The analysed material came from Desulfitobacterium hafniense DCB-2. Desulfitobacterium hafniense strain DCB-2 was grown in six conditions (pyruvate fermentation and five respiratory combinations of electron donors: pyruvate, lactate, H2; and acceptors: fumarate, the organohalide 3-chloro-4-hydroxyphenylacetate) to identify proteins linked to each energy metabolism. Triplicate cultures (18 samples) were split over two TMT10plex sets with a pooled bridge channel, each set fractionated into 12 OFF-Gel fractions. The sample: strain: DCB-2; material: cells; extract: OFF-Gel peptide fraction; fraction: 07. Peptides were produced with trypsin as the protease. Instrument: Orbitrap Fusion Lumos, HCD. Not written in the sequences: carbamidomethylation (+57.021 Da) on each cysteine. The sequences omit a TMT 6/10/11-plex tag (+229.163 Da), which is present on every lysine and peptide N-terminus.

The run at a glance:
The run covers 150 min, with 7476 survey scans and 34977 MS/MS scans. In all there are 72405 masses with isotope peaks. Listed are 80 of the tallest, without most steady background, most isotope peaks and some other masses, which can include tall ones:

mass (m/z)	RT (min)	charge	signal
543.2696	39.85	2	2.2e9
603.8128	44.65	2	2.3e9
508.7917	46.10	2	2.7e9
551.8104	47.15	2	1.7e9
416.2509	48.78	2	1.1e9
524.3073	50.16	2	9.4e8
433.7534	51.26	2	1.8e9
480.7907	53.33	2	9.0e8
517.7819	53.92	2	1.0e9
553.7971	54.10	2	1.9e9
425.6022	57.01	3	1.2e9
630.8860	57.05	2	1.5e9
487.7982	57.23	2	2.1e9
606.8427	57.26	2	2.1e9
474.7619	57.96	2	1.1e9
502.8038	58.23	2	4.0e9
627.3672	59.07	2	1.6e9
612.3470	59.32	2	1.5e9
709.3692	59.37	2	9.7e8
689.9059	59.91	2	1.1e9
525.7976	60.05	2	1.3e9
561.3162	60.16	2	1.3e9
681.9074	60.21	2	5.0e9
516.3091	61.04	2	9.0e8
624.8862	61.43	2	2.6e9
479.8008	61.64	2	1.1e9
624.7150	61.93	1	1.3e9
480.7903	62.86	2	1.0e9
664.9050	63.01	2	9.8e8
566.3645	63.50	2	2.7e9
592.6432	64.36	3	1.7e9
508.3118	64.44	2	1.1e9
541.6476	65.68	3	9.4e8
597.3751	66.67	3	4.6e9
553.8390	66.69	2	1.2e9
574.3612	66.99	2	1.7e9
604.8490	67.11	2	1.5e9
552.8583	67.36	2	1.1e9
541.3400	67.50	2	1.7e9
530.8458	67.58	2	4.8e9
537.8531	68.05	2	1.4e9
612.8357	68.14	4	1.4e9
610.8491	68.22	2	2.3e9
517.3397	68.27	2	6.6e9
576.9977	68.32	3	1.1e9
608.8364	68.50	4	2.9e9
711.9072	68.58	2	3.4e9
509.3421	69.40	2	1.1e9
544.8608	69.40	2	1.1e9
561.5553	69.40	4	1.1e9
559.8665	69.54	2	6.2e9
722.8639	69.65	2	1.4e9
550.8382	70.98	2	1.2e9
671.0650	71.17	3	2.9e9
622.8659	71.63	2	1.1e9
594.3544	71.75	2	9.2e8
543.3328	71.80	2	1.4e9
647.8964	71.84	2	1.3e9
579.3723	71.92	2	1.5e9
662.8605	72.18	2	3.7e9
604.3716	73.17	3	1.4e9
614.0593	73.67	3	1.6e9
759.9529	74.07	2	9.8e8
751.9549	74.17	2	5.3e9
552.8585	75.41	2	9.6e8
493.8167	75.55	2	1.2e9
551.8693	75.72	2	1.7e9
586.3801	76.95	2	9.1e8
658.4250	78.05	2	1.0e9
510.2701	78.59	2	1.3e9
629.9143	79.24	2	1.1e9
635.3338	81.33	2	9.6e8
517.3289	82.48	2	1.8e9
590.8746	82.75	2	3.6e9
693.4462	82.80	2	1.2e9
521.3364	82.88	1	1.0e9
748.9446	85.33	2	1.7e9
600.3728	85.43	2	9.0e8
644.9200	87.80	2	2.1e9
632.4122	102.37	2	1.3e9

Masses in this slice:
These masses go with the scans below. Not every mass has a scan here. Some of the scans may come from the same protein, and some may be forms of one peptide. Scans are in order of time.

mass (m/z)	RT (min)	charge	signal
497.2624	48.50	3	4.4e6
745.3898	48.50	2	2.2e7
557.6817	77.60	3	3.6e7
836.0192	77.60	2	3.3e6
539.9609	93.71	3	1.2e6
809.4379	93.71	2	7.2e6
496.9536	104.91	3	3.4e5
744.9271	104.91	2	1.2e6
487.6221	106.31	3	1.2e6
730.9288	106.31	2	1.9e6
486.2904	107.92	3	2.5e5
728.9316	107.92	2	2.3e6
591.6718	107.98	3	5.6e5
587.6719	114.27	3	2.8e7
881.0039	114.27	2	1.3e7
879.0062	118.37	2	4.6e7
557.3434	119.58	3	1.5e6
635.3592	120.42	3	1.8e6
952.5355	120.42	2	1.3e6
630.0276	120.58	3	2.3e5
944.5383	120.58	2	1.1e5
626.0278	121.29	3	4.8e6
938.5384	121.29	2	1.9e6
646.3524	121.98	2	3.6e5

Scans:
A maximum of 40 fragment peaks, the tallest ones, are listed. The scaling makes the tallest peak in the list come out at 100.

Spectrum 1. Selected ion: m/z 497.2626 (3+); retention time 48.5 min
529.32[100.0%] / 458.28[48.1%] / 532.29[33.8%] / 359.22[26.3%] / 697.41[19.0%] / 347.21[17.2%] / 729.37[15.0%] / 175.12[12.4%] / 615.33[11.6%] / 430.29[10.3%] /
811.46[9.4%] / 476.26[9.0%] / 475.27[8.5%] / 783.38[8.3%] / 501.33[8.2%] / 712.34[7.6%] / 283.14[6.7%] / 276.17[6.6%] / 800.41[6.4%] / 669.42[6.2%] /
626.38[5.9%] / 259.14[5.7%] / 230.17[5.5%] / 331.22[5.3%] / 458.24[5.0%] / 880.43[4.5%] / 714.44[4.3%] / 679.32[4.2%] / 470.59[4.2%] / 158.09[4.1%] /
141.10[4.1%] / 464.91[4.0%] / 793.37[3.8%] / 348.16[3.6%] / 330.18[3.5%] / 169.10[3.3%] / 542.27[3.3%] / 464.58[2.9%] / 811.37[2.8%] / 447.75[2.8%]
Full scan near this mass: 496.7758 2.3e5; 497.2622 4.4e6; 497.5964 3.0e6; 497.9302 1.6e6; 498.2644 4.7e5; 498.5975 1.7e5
Hits:
  EVAPANM[Oxidation]GQATR, probability 99%
Ion assignments:
529.32: b3
458.28: b2
532.29: y5
359.22: b1
697.41: b5
347.21: y3
729.37: y7-CH4SO
175.12: y1
615.33: y6-CH4SO
430.29: a2
811.46: b6
475.27: y4
501.33: a3
283.14: int. PAN
276.17: y2
800.41: y8-CH4SO
669.42: a5
626.38: b4
259.14: y2-NH3
230.17: cleaved tag
331.22: a1
458.24: y4-NH3
679.32: y6
158.09: y1-NH3
141.10: int. AP-CO
793.37: y7
330.18: y3-NH3
169.10: int. AP

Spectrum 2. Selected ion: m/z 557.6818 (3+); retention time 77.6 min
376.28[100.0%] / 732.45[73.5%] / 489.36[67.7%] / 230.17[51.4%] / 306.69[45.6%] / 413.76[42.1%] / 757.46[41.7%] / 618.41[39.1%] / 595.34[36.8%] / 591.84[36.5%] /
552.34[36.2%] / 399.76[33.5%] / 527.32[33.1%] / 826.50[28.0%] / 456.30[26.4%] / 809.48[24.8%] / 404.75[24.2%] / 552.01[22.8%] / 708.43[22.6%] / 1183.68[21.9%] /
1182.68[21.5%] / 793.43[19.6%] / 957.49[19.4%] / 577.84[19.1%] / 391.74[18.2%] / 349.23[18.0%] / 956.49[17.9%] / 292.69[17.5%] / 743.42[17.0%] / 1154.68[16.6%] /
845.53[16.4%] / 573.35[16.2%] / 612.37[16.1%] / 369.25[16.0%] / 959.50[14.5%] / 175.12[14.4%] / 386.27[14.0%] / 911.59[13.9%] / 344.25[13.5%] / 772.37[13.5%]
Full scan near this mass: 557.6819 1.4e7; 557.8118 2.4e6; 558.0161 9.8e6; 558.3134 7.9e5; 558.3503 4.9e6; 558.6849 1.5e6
Hits:
  RPEITINEIK, probability 99%
Ion assignments:
376.28: y1
732.45: y4
489.36: y2
230.17: cleaved tag
306.69: b3++
413.76: b5++
618.41: y3
595.34: b3-NH3
591.84: b8++
552.34: precursor-NH3+++ isotope
527.32: b7++
826.50: b5
809.48: b5-NH3
404.75: b5-H2O++
552.01: precursor-NH3+++
708.43: b4-NH3
1183.68: b8 isotope
1182.68: b8
1154.68: a8
845.53: y5
612.37: b3
386.27: b1

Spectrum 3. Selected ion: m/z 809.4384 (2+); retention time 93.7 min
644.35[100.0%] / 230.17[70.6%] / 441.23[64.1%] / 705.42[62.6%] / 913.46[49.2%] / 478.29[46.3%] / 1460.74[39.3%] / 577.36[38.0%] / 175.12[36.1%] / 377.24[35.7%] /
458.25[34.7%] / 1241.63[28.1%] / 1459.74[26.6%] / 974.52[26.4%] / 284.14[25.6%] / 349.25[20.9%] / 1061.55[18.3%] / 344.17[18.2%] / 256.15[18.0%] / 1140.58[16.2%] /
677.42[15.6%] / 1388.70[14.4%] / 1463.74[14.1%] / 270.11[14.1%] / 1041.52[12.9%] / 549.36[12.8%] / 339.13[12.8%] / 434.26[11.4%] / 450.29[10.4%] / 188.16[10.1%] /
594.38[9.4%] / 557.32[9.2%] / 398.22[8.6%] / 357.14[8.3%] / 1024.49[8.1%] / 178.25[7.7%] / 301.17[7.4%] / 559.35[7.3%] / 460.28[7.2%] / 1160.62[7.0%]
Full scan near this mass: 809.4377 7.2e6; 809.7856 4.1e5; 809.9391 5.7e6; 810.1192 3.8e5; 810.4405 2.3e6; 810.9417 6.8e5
Hits:
  FTVQPGDSVPWR, probability 99%
Ion assignments:
644.35: y5
230.17: cleaved tag
441.23: y3-NH3
705.42: b4
913.46: y8
478.29: b2
577.36: b3
175.12: y1
377.24: b1
458.25: y3
1241.63: y11
974.52: b7
284.14: int. PW
349.25: a1
1061.55: b8
344.17: y2-NH3
256.15: int. PW-CO
1140.58: y10
677.42: a4
270.11: int. PGD
1041.52: y9
549.36: a3
450.29: a2
557.32: y4
357.14: int. PGDS
1024.49: y9-NH3
559.35: b3-H2O
460.28: b2-H2O
1160.62: b9

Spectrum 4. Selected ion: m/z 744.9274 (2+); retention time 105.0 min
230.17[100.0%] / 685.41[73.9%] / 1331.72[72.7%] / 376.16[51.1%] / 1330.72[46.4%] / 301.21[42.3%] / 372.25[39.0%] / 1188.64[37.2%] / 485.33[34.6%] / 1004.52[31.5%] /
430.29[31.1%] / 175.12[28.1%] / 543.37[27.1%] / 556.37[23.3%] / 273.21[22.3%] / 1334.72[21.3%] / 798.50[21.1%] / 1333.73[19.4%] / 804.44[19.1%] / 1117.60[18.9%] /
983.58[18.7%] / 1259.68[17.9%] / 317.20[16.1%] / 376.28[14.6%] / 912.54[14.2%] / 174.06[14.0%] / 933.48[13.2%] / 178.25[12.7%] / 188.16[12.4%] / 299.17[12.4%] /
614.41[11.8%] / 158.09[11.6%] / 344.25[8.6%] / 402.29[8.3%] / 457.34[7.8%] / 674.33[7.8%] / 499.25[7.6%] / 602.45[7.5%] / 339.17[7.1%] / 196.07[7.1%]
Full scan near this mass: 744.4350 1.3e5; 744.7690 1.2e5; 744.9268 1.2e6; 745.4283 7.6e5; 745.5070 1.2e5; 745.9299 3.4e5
Hits:
  AAIAEINALW[Dioxidation]R, probability 90%
Ion assignments:
230.17: cleaved tag
685.41: b5
376.16: y2-NH3
301.21: b1
372.25: b2
1188.64: y10
485.33: b3
1004.52: y8
175.12: y1
556.37: b4
273.21: a1
798.50: b6
804.44: y6
1117.60: y9
983.58: b8
912.54: b7
933.48: y7
299.17: int. INA
158.09: y1-NH3
344.25: a2
457.34: a3
674.33: y5-NH3

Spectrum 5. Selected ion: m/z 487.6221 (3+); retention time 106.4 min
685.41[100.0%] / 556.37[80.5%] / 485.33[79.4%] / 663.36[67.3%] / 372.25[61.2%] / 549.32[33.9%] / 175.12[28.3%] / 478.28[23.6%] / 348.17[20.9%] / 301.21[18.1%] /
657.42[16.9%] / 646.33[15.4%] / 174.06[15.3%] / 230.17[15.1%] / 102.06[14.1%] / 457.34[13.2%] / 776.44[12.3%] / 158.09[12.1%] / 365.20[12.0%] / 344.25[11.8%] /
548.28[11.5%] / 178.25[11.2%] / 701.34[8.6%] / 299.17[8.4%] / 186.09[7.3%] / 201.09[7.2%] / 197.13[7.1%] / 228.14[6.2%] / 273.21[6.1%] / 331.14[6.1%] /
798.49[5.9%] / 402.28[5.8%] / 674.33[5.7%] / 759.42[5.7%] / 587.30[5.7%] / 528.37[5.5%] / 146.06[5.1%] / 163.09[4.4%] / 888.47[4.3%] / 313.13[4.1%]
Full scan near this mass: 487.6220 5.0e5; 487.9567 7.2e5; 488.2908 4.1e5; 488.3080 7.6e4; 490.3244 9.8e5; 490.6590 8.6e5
Relative to scan 4, the neutral mass is about 28.00 Da lighter. The peaks in common include that scan's b1, b2, b3, b4, b5, b6 and y1. Shifted by that mass: that scan's y6 to 776.44.
Hits:
  AAIAEINALW[Trp->Kynurenin]R, probability 90%
Ion assignments:
685.41: b5
556.37: b4
485.33: b3
663.36: y5
372.25: b2
549.32: y4
175.12: y1
478.28: y3
348.17: y2-NH3
301.21: b1
657.42: a5
646.33: y5-NH3
230.17: cleaved tag
102.06: imm. E
457.34: a3
776.44: y6
158.09: y1-NH3
365.20: y2
344.25: a2
299.17: int. INA
186.09: int. NA
201.09: int. AE
228.14: int. IN
273.21: a1
798.49: b6
759.42: y6-NH3
528.37: a4
888.47: y7-NH3

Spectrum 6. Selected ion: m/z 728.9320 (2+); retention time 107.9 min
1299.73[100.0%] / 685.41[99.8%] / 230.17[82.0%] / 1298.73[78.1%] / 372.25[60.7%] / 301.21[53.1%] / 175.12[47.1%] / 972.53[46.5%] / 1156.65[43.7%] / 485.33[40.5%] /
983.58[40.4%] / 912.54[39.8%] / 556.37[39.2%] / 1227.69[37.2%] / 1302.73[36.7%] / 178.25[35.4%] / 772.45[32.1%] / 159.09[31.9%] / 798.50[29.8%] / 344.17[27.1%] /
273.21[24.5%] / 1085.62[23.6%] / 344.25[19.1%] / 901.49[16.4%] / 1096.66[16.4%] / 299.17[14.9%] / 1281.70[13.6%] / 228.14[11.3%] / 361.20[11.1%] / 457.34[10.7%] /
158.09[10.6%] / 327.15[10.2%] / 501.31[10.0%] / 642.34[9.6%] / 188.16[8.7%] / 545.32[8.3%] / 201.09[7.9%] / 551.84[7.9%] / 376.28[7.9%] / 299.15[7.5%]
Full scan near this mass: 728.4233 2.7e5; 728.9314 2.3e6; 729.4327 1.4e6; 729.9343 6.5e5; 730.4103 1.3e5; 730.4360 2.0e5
Against scan 5, the neutral mass is about 4.00 Da lighter. Shared peaks include scan 5's b1, b2, b3, b4, b5, b6 and y1. Shifted by that mass: scan 5's y2 to 361.20, y4 to 545.32, y6 to 772.45.
Hits:
  AAIAEINALWR, probability 99%
Ion assignments:
685.41: b5
230.17: cleaved tag
372.25: b2
301.21: b1
175.12: y1
972.53: y8
1156.65: y10
485.33: b3
983.58: b8
912.54: b7
556.37: b4
772.45: y6
159.09: imm. W
798.50: b6
344.17: y2-NH3
273.21: a1
1085.62: y9
344.25: a2
901.49: y7
1096.66: b9
299.17: int. INA
228.14: int. IN
361.20: y2
457.34: a3
158.09: y1-NH3
642.34: y5-NH3
545.32: y4
201.09: int. AE

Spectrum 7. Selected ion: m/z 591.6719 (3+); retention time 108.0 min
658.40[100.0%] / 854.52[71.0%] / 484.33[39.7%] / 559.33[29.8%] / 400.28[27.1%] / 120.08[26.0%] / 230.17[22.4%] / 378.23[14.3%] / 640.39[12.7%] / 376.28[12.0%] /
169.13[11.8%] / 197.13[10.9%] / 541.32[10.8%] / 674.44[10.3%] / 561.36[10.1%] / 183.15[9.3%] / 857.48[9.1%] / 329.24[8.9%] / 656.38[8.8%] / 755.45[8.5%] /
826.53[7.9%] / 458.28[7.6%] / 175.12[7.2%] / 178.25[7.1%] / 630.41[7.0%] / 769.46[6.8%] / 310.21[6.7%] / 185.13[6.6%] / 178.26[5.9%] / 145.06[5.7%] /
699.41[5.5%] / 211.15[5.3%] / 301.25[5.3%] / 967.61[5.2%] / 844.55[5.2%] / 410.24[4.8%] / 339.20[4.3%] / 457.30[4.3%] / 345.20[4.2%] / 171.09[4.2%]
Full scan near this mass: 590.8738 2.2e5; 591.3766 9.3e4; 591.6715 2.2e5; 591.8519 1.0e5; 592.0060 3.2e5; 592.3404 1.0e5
Hits:
  VAPW[Oxidation]TGFLGDPIVR, probability 45%
  VAP[Oxidation]WTGFLGDPIVR, probability 25%
Ion assignments, taking the likeliest candidate:
484.33: y4
400.28: b2
120.08: imm. F
230.17: cleaved tag
857.48: b6
329.24: b1
656.38: y6
175.12: y1
769.46: y7
310.21: int. PIV
699.41: b4
301.25: a1

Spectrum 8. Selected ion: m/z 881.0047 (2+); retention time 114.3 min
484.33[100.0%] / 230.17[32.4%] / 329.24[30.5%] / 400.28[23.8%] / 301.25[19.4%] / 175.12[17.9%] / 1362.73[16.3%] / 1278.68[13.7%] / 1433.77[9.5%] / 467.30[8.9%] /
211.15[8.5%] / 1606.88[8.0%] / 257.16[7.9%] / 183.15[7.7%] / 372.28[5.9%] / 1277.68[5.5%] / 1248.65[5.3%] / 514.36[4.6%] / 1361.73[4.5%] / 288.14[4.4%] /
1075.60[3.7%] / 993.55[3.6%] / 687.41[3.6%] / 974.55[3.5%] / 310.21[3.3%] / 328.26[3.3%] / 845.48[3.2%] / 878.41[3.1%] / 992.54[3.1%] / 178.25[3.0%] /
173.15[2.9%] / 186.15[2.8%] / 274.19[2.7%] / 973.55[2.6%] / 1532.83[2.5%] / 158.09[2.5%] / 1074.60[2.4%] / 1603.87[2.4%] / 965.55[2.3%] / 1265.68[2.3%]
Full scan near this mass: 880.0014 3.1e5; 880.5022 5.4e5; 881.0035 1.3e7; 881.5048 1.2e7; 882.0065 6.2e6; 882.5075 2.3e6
Hits:
  VAPW[Trp->Kynurenin]TGFLGDPIVR, probability 90%
Ion assignments:
484.33: y4
230.17: cleaved tag
329.24: b1
400.28: b2
301.25: a1
175.12: y1
467.30: y4-NH3
211.15: int. PI
257.16: y2-NH3
183.15: int. PI-CO
372.28: a2
1277.68: b10
1361.73: y12
288.14: int. PW[Trp->Kynurenin]
993.55: b7 isotope
687.41: b4
310.21: int. PIV
845.48: b6
992.54: b7
274.19: y2
973.55: y9
158.09: y1-NH3
1074.60: y10

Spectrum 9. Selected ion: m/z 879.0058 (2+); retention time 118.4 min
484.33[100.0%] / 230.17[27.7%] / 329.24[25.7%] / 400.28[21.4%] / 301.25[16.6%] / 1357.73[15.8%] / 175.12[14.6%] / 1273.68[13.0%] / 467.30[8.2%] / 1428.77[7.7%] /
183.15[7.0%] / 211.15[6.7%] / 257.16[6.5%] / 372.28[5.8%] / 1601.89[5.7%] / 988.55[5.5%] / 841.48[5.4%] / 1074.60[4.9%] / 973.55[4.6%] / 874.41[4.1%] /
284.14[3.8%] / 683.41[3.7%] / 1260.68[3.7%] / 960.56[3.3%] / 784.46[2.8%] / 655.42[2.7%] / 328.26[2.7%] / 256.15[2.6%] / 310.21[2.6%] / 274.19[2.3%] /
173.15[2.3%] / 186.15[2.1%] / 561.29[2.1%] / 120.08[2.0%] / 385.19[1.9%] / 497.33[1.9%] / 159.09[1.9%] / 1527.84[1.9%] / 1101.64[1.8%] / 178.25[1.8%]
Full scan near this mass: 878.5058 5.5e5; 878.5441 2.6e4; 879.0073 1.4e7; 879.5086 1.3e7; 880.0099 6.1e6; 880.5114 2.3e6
Relative to scan 8, the neutral mass is about 4.00 Da lighter. Recurring here: that scan's b1, b2, y1, y2, y4, y9 and y10. Moved by the same mass: that scan's b4 to 683.41, b6 to 841.48, b7 to 988.55, b10 to 1273.68, y12 to 1357.73.
Hits:
  VAPWTGFLGDPIVR, probability 99%
Ion assignments:
484.33: y4
230.17: cleaved tag
329.24: b1
400.28: b2
301.25: a1
1357.73: y12
175.12: y1
1273.68: b10
467.30: y4-NH3
1428.77: y13
183.15: int. PI-CO
211.15: int. PI
257.16: y2-NH3
372.28: a2
988.55: b7
841.48: b6
1074.60: y10
973.55: y9
284.14: int. PW
683.41: b4
1260.68: y11
960.56: a7
784.46: b5
655.42: a4
256.15: int. PW-CO
310.21: int. PIV
274.19: y2
120.08: imm. F
385.19: int. PWT
497.33: b3
159.09: imm. W
1101.64: b8

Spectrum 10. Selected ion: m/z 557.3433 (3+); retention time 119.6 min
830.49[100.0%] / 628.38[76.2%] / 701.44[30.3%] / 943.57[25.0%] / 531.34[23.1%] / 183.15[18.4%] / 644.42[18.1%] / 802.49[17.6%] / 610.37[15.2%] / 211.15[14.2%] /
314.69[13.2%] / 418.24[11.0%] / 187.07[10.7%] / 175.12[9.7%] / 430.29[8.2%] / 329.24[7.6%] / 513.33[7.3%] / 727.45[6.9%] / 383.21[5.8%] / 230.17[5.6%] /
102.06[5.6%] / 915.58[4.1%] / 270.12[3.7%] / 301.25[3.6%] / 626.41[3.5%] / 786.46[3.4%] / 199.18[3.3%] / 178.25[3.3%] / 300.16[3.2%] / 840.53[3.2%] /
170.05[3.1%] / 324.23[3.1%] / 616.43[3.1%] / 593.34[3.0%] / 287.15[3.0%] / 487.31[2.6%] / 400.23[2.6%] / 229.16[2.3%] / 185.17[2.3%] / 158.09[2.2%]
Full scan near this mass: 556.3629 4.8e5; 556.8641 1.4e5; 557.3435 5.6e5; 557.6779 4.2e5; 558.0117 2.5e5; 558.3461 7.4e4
Hits:
  VTTLGELVP[Oxidation]LLNR, probability 75%
Ion assignments:
830.49: b6
628.38: y5
701.44: b5
943.57: b7
531.34: b3
644.42: b4
802.49: a6
314.69: y5++
187.07: int. GE
175.12: y1
430.29: b2
329.24: b1
513.33: b3-H2O
727.45: y6
230.17: cleaved tag
102.06: imm. E
915.58: a7
301.25: a1
626.41: b4-H2O
300.16: int. LGE
840.53: y7
616.43: a4
158.09: y1-NH3

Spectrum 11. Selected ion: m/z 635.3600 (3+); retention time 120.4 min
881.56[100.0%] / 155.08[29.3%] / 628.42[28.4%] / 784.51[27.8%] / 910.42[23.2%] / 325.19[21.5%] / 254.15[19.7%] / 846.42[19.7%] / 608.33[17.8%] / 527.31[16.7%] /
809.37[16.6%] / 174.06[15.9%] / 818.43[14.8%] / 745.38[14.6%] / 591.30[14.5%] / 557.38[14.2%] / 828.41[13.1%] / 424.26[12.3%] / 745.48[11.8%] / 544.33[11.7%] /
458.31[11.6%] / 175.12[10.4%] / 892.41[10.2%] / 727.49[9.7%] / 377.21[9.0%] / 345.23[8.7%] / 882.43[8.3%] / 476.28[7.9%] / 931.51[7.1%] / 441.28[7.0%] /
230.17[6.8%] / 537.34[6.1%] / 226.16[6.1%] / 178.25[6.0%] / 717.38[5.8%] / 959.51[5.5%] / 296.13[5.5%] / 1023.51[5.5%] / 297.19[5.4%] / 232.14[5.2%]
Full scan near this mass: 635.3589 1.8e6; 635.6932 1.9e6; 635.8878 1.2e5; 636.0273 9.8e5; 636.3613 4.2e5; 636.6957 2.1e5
Hits:
  M[Oxidation]VDW[Dioxidation]TIPGVAVILGR, probability 90%
Ion assignments:
881.56: y9
155.08: int. PG
628.42: y6
784.51: y8
910.42: b5
325.19: int. PGVA
254.15: int. PGV
846.42: b5-CH4SO
527.31: b3-CH4SO
809.37: b4
745.38: b4-CH4SO
591.30: b3
557.38: y5
424.26: int. PGVAV
458.31: y4
175.12: y1
892.41: b5-H2O
727.49: y7
377.21: b1
345.23: y3
882.43: a5
476.28: b2
441.28: y9++
230.17: cleaved tag
537.34: int. PGVAVI
959.51: b6-CH4SO
1023.51: b6
232.14: y2

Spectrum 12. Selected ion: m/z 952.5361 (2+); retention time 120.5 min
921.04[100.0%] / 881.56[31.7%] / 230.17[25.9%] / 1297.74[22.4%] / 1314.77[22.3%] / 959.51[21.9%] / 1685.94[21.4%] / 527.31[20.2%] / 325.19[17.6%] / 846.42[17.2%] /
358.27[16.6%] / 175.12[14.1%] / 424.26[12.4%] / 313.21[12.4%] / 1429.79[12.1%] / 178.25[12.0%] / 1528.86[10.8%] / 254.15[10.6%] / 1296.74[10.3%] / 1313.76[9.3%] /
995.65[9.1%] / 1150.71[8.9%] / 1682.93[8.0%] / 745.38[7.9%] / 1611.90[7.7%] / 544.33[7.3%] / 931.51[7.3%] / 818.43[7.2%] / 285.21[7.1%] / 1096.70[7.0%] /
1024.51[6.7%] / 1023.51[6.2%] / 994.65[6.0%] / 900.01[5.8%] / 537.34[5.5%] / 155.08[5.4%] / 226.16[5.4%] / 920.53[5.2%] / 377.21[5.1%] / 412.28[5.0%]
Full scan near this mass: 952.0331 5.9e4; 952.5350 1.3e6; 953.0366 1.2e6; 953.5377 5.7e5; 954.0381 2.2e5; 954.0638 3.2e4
Hits:
  M[Oxidation]VDW[Dioxidation]TIPGVAVILGR, probability 40%
Ion assignments:
881.56: y9
230.17: cleaved tag
959.51: b6-CH4SO
527.31: b3-CH4SO
846.42: b5-CH4SO
175.12: y1
1296.74: y12-NH3
1313.76: y12
745.38: b4-CH4SO
1024.51: b6 isotope
1023.51: b6
994.65: y10
920.53: precursor-CH4SO++
377.21: b1
412.28: b2-CH4SO

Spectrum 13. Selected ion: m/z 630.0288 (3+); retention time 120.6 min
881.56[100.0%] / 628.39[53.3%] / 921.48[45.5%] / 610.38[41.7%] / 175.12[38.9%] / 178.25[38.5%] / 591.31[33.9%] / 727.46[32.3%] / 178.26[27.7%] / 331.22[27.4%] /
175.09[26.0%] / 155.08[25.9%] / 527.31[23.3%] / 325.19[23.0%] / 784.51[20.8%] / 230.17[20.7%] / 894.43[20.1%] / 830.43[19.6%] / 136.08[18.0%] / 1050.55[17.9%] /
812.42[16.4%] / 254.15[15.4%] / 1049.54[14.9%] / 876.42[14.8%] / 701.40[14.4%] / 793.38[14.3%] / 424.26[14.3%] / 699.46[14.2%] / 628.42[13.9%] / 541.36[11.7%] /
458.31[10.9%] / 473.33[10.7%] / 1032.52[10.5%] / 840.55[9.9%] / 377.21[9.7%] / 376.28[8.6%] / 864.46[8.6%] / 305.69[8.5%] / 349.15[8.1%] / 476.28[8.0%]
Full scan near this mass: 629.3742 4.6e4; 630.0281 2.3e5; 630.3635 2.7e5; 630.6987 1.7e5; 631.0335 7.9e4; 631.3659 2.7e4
Compared with scan 11, this peptide measures about 15.99 Da lighter. Shared peaks include scan 11's b1, b2, b3, y1, y4, y6, y8 and y9. Shifted by that mass: scan 11's b4 to 793.38, b5 to 894.43.
Hits:
  M[Oxidation]VDW[Oxidation]TIPGVAVILGR, probability 90%
Ion assignments:
881.56: y9
175.12: y1
591.31: b3
527.31: b3-CH4SO
325.19: int. PGVA
784.51: y8
230.17: cleaved tag
894.43: b5
830.43: b5-CH4SO
254.15: int. PGV
876.42: b5-H2O
793.38: b4
424.26: int. PGVAV
628.42: y6
458.31: y4
377.21: b1
476.28: b2

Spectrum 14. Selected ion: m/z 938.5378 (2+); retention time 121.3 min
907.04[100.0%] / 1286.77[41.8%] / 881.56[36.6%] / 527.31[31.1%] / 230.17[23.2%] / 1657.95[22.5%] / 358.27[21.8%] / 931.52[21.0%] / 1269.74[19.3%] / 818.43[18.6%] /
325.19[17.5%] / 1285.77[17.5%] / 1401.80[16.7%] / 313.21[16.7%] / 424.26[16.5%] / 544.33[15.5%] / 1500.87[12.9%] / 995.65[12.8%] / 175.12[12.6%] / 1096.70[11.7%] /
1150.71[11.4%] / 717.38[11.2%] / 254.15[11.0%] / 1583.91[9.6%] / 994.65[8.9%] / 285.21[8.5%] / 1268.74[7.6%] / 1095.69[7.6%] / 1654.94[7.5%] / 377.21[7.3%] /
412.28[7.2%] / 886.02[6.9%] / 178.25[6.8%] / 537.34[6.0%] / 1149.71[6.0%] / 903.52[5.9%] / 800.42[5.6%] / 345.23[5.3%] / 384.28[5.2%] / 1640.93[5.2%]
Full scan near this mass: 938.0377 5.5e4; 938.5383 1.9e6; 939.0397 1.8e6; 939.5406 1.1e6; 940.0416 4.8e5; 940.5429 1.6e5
Relative to scan 13, this peptide measures about 12.00 Da lighter. Recurring here: scan 13's b1, y1 and y9.
Hits:
  M[Oxidation]VDW[Trp->Kynurenin]TIPGVAVILGR, probability 90%
Ion assignments:
881.56: y9
527.31: b3-CH4SO
230.17: cleaved tag
931.52: b6-CH4SO
818.43: b5-CH4SO
1285.77: y12
175.12: y1
717.38: b4-CH4SO
994.65: y10
1268.74: y12-NH3
1095.69: y11
377.21: b1
412.28: b2-CH4SO
345.23: y3

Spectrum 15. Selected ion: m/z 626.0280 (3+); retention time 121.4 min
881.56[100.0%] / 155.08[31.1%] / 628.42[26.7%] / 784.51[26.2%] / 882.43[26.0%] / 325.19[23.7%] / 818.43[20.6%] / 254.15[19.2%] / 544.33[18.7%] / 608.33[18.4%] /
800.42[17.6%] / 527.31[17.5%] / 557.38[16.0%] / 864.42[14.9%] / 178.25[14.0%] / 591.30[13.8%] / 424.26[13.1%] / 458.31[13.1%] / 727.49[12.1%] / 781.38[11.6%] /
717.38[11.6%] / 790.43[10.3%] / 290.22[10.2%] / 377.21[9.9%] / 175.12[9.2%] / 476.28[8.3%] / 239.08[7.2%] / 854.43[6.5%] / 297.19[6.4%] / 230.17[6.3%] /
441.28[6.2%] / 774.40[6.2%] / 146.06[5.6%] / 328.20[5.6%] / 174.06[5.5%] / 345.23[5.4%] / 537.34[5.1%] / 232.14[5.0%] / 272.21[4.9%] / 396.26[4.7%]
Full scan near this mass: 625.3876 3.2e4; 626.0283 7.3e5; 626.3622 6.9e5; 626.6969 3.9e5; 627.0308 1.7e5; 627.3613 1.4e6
Same neutral mass as scan 14, at another charge and at about the same time. Shared peaks include scan 14's b1, y1, y3 and y9.
Hits:
  M[Oxidation]VDW[Trp->Kynurenin]TIPGVAVILGR, probability 90%
Ion assignments:
881.56: y9
155.08: int. PG
628.42: y6
784.51: y8
882.43: b5
325.19: int. PGVA
818.43: b5-CH4SO
254.15: int. PGV
527.31: b3-CH4SO
557.38: y5
864.42: b5-H2O
591.30: b3
424.26: int. PGVAV
458.31: y4
727.49: y7
781.38: b4
717.38: b4-CH4SO
377.21: b1
175.12: y1
476.28: b2
854.43: a5
230.17: cleaved tag
441.28: y9++
328.20: y3-NH3
345.23: y3
537.34: int. PGVAVI
232.14: y2

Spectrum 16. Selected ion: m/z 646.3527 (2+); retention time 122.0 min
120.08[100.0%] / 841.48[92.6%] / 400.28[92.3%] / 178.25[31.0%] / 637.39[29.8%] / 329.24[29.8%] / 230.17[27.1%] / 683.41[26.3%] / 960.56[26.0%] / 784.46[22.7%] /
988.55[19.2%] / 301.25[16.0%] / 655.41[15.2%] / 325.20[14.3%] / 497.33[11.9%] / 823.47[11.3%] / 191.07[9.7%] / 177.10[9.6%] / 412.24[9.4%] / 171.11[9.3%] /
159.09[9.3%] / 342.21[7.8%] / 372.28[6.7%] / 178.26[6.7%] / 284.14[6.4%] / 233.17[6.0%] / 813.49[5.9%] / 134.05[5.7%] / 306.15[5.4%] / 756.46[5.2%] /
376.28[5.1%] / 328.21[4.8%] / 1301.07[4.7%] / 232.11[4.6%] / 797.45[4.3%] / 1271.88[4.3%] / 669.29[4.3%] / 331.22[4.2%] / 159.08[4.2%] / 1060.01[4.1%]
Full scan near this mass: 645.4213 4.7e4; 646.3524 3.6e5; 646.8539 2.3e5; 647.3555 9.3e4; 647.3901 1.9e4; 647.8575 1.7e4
Against scan 9, this peptide measures about 465.31 Da lighter. Shared peaks include that scan's b1, b2, b3, b4, b5, b6 and b7.
Hits:
  VAPWTGFLGD, probability 99%
Ion assignments:
120.08: imm. F
841.48: b6
400.28: b2
329.24: b1
230.17: cleaved tag
683.41: b4
960.56: a7
784.46: b5
988.55: b7
301.25: a1
497.33: b3
823.47: b6-H2O
191.07: y2
171.11: int. LG
159.09: imm. W
372.28: a2
284.14: int. PW
813.49: a6
134.05: y1
306.15: int. TGF
756.46: a5
159.08: int. TG

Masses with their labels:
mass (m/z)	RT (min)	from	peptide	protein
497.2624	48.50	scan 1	EVAPANM[Oxidation]GQATR	mnmG
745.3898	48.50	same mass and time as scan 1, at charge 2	EVAPANM[Oxidation]GQATR	mnmG
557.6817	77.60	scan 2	RPEITINEIK	mnmG
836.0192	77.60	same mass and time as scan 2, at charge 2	RPEITINEIK	mnmG
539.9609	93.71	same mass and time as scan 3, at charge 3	FTVQPGDSVPWR	mnmG
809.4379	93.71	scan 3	FTVQPGDSVPWR	mnmG
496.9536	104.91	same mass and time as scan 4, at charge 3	AAIAEINALW[Dioxidation]R	mnmG
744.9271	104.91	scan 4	AAIAEINALW[Dioxidation]R	mnmG
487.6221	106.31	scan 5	AAIAEINALW[Trp->Kynurenin]R	mnmG
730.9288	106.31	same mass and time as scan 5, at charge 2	AAIAEINALW[Trp->Kynurenin]R	mnmG
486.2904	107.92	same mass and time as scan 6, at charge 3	AAIAEINALWR	mnmG
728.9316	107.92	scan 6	AAIAEINALWR	mnmG
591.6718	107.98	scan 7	VAPW[Oxidation]TGFLGDPIVR (only a guess)	CO-methylating acetyl-CoA synthase (B8FXA2), if the peptide is right
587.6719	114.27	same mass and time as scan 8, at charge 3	VAPW[Trp->Kynurenin]TGFLGDPIVR	CO-methylating acetyl-CoA synthase (B8FXA2)
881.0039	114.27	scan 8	VAPW[Trp->Kynurenin]TGFLGDPIVR	CO-methylating acetyl-CoA synthase (B8FXA2)
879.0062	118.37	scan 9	VAPWTGFLGDPIVR	CO-methylating acetyl-CoA synthase (B8FXA2)
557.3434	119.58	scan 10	VTTLGELVP[Oxidation]LLNR (uncertain)	CO-methylating acetyl-CoA synthase (B8FXA2), if the peptide is right
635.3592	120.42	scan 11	M[Oxidation]VDW[Dioxidation]TIPGVAVILGR	CO-methylating acetyl-CoA synthase (B8FXA2)
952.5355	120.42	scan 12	M[Oxidation]VDW[Dioxidation]TIPGVAVILGR (only a guess)	CO-methylating acetyl-CoA synthase (B8FXA2), if the peptide is right
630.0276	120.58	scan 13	M[Oxidation]VDW[Oxidation]TIPGVAVILGR	CO-methylating acetyl-CoA synthase (B8FXA2)
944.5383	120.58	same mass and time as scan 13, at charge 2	M[Oxidation]VDW[Oxidation]TIPGVAVILGR	CO-methylating acetyl-CoA synthase (B8FXA2)
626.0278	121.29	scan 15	M[Oxidation]VDW[Trp->Kynurenin]TIPGVAVILGR	CO-methylating acetyl-CoA synthase (B8FXA2)
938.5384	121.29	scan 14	M[Oxidation]VDW[Trp->Kynurenin]TIPGVAVILGR	CO-methylating acetyl-CoA synthase (B8FXA2)
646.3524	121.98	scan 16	VAPWTGFLGD	CO-methylating acetyl-CoA synthase (B8FXA2)

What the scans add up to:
- Scans 1, 2, 3, 4, 5 and 6: 4 peptides of tRNA uridine 5-carboxymethylaminomethyl modification enzyme MnmG (mnmG, B8G0L2). These scans cover residues 216-227, 477-487, 522-531 and 598-609 of its 637 residues.
- Scans 8, 9, 11, 13, 14, 15 and 16: 3 peptides of CO-methylating acetyl-CoA synthase (Dhaf_2797, B8FXA2). These scans cover residues 126-139 and 145-159 of its 726 residues. Scans 7, 10 and 12 may belong here too.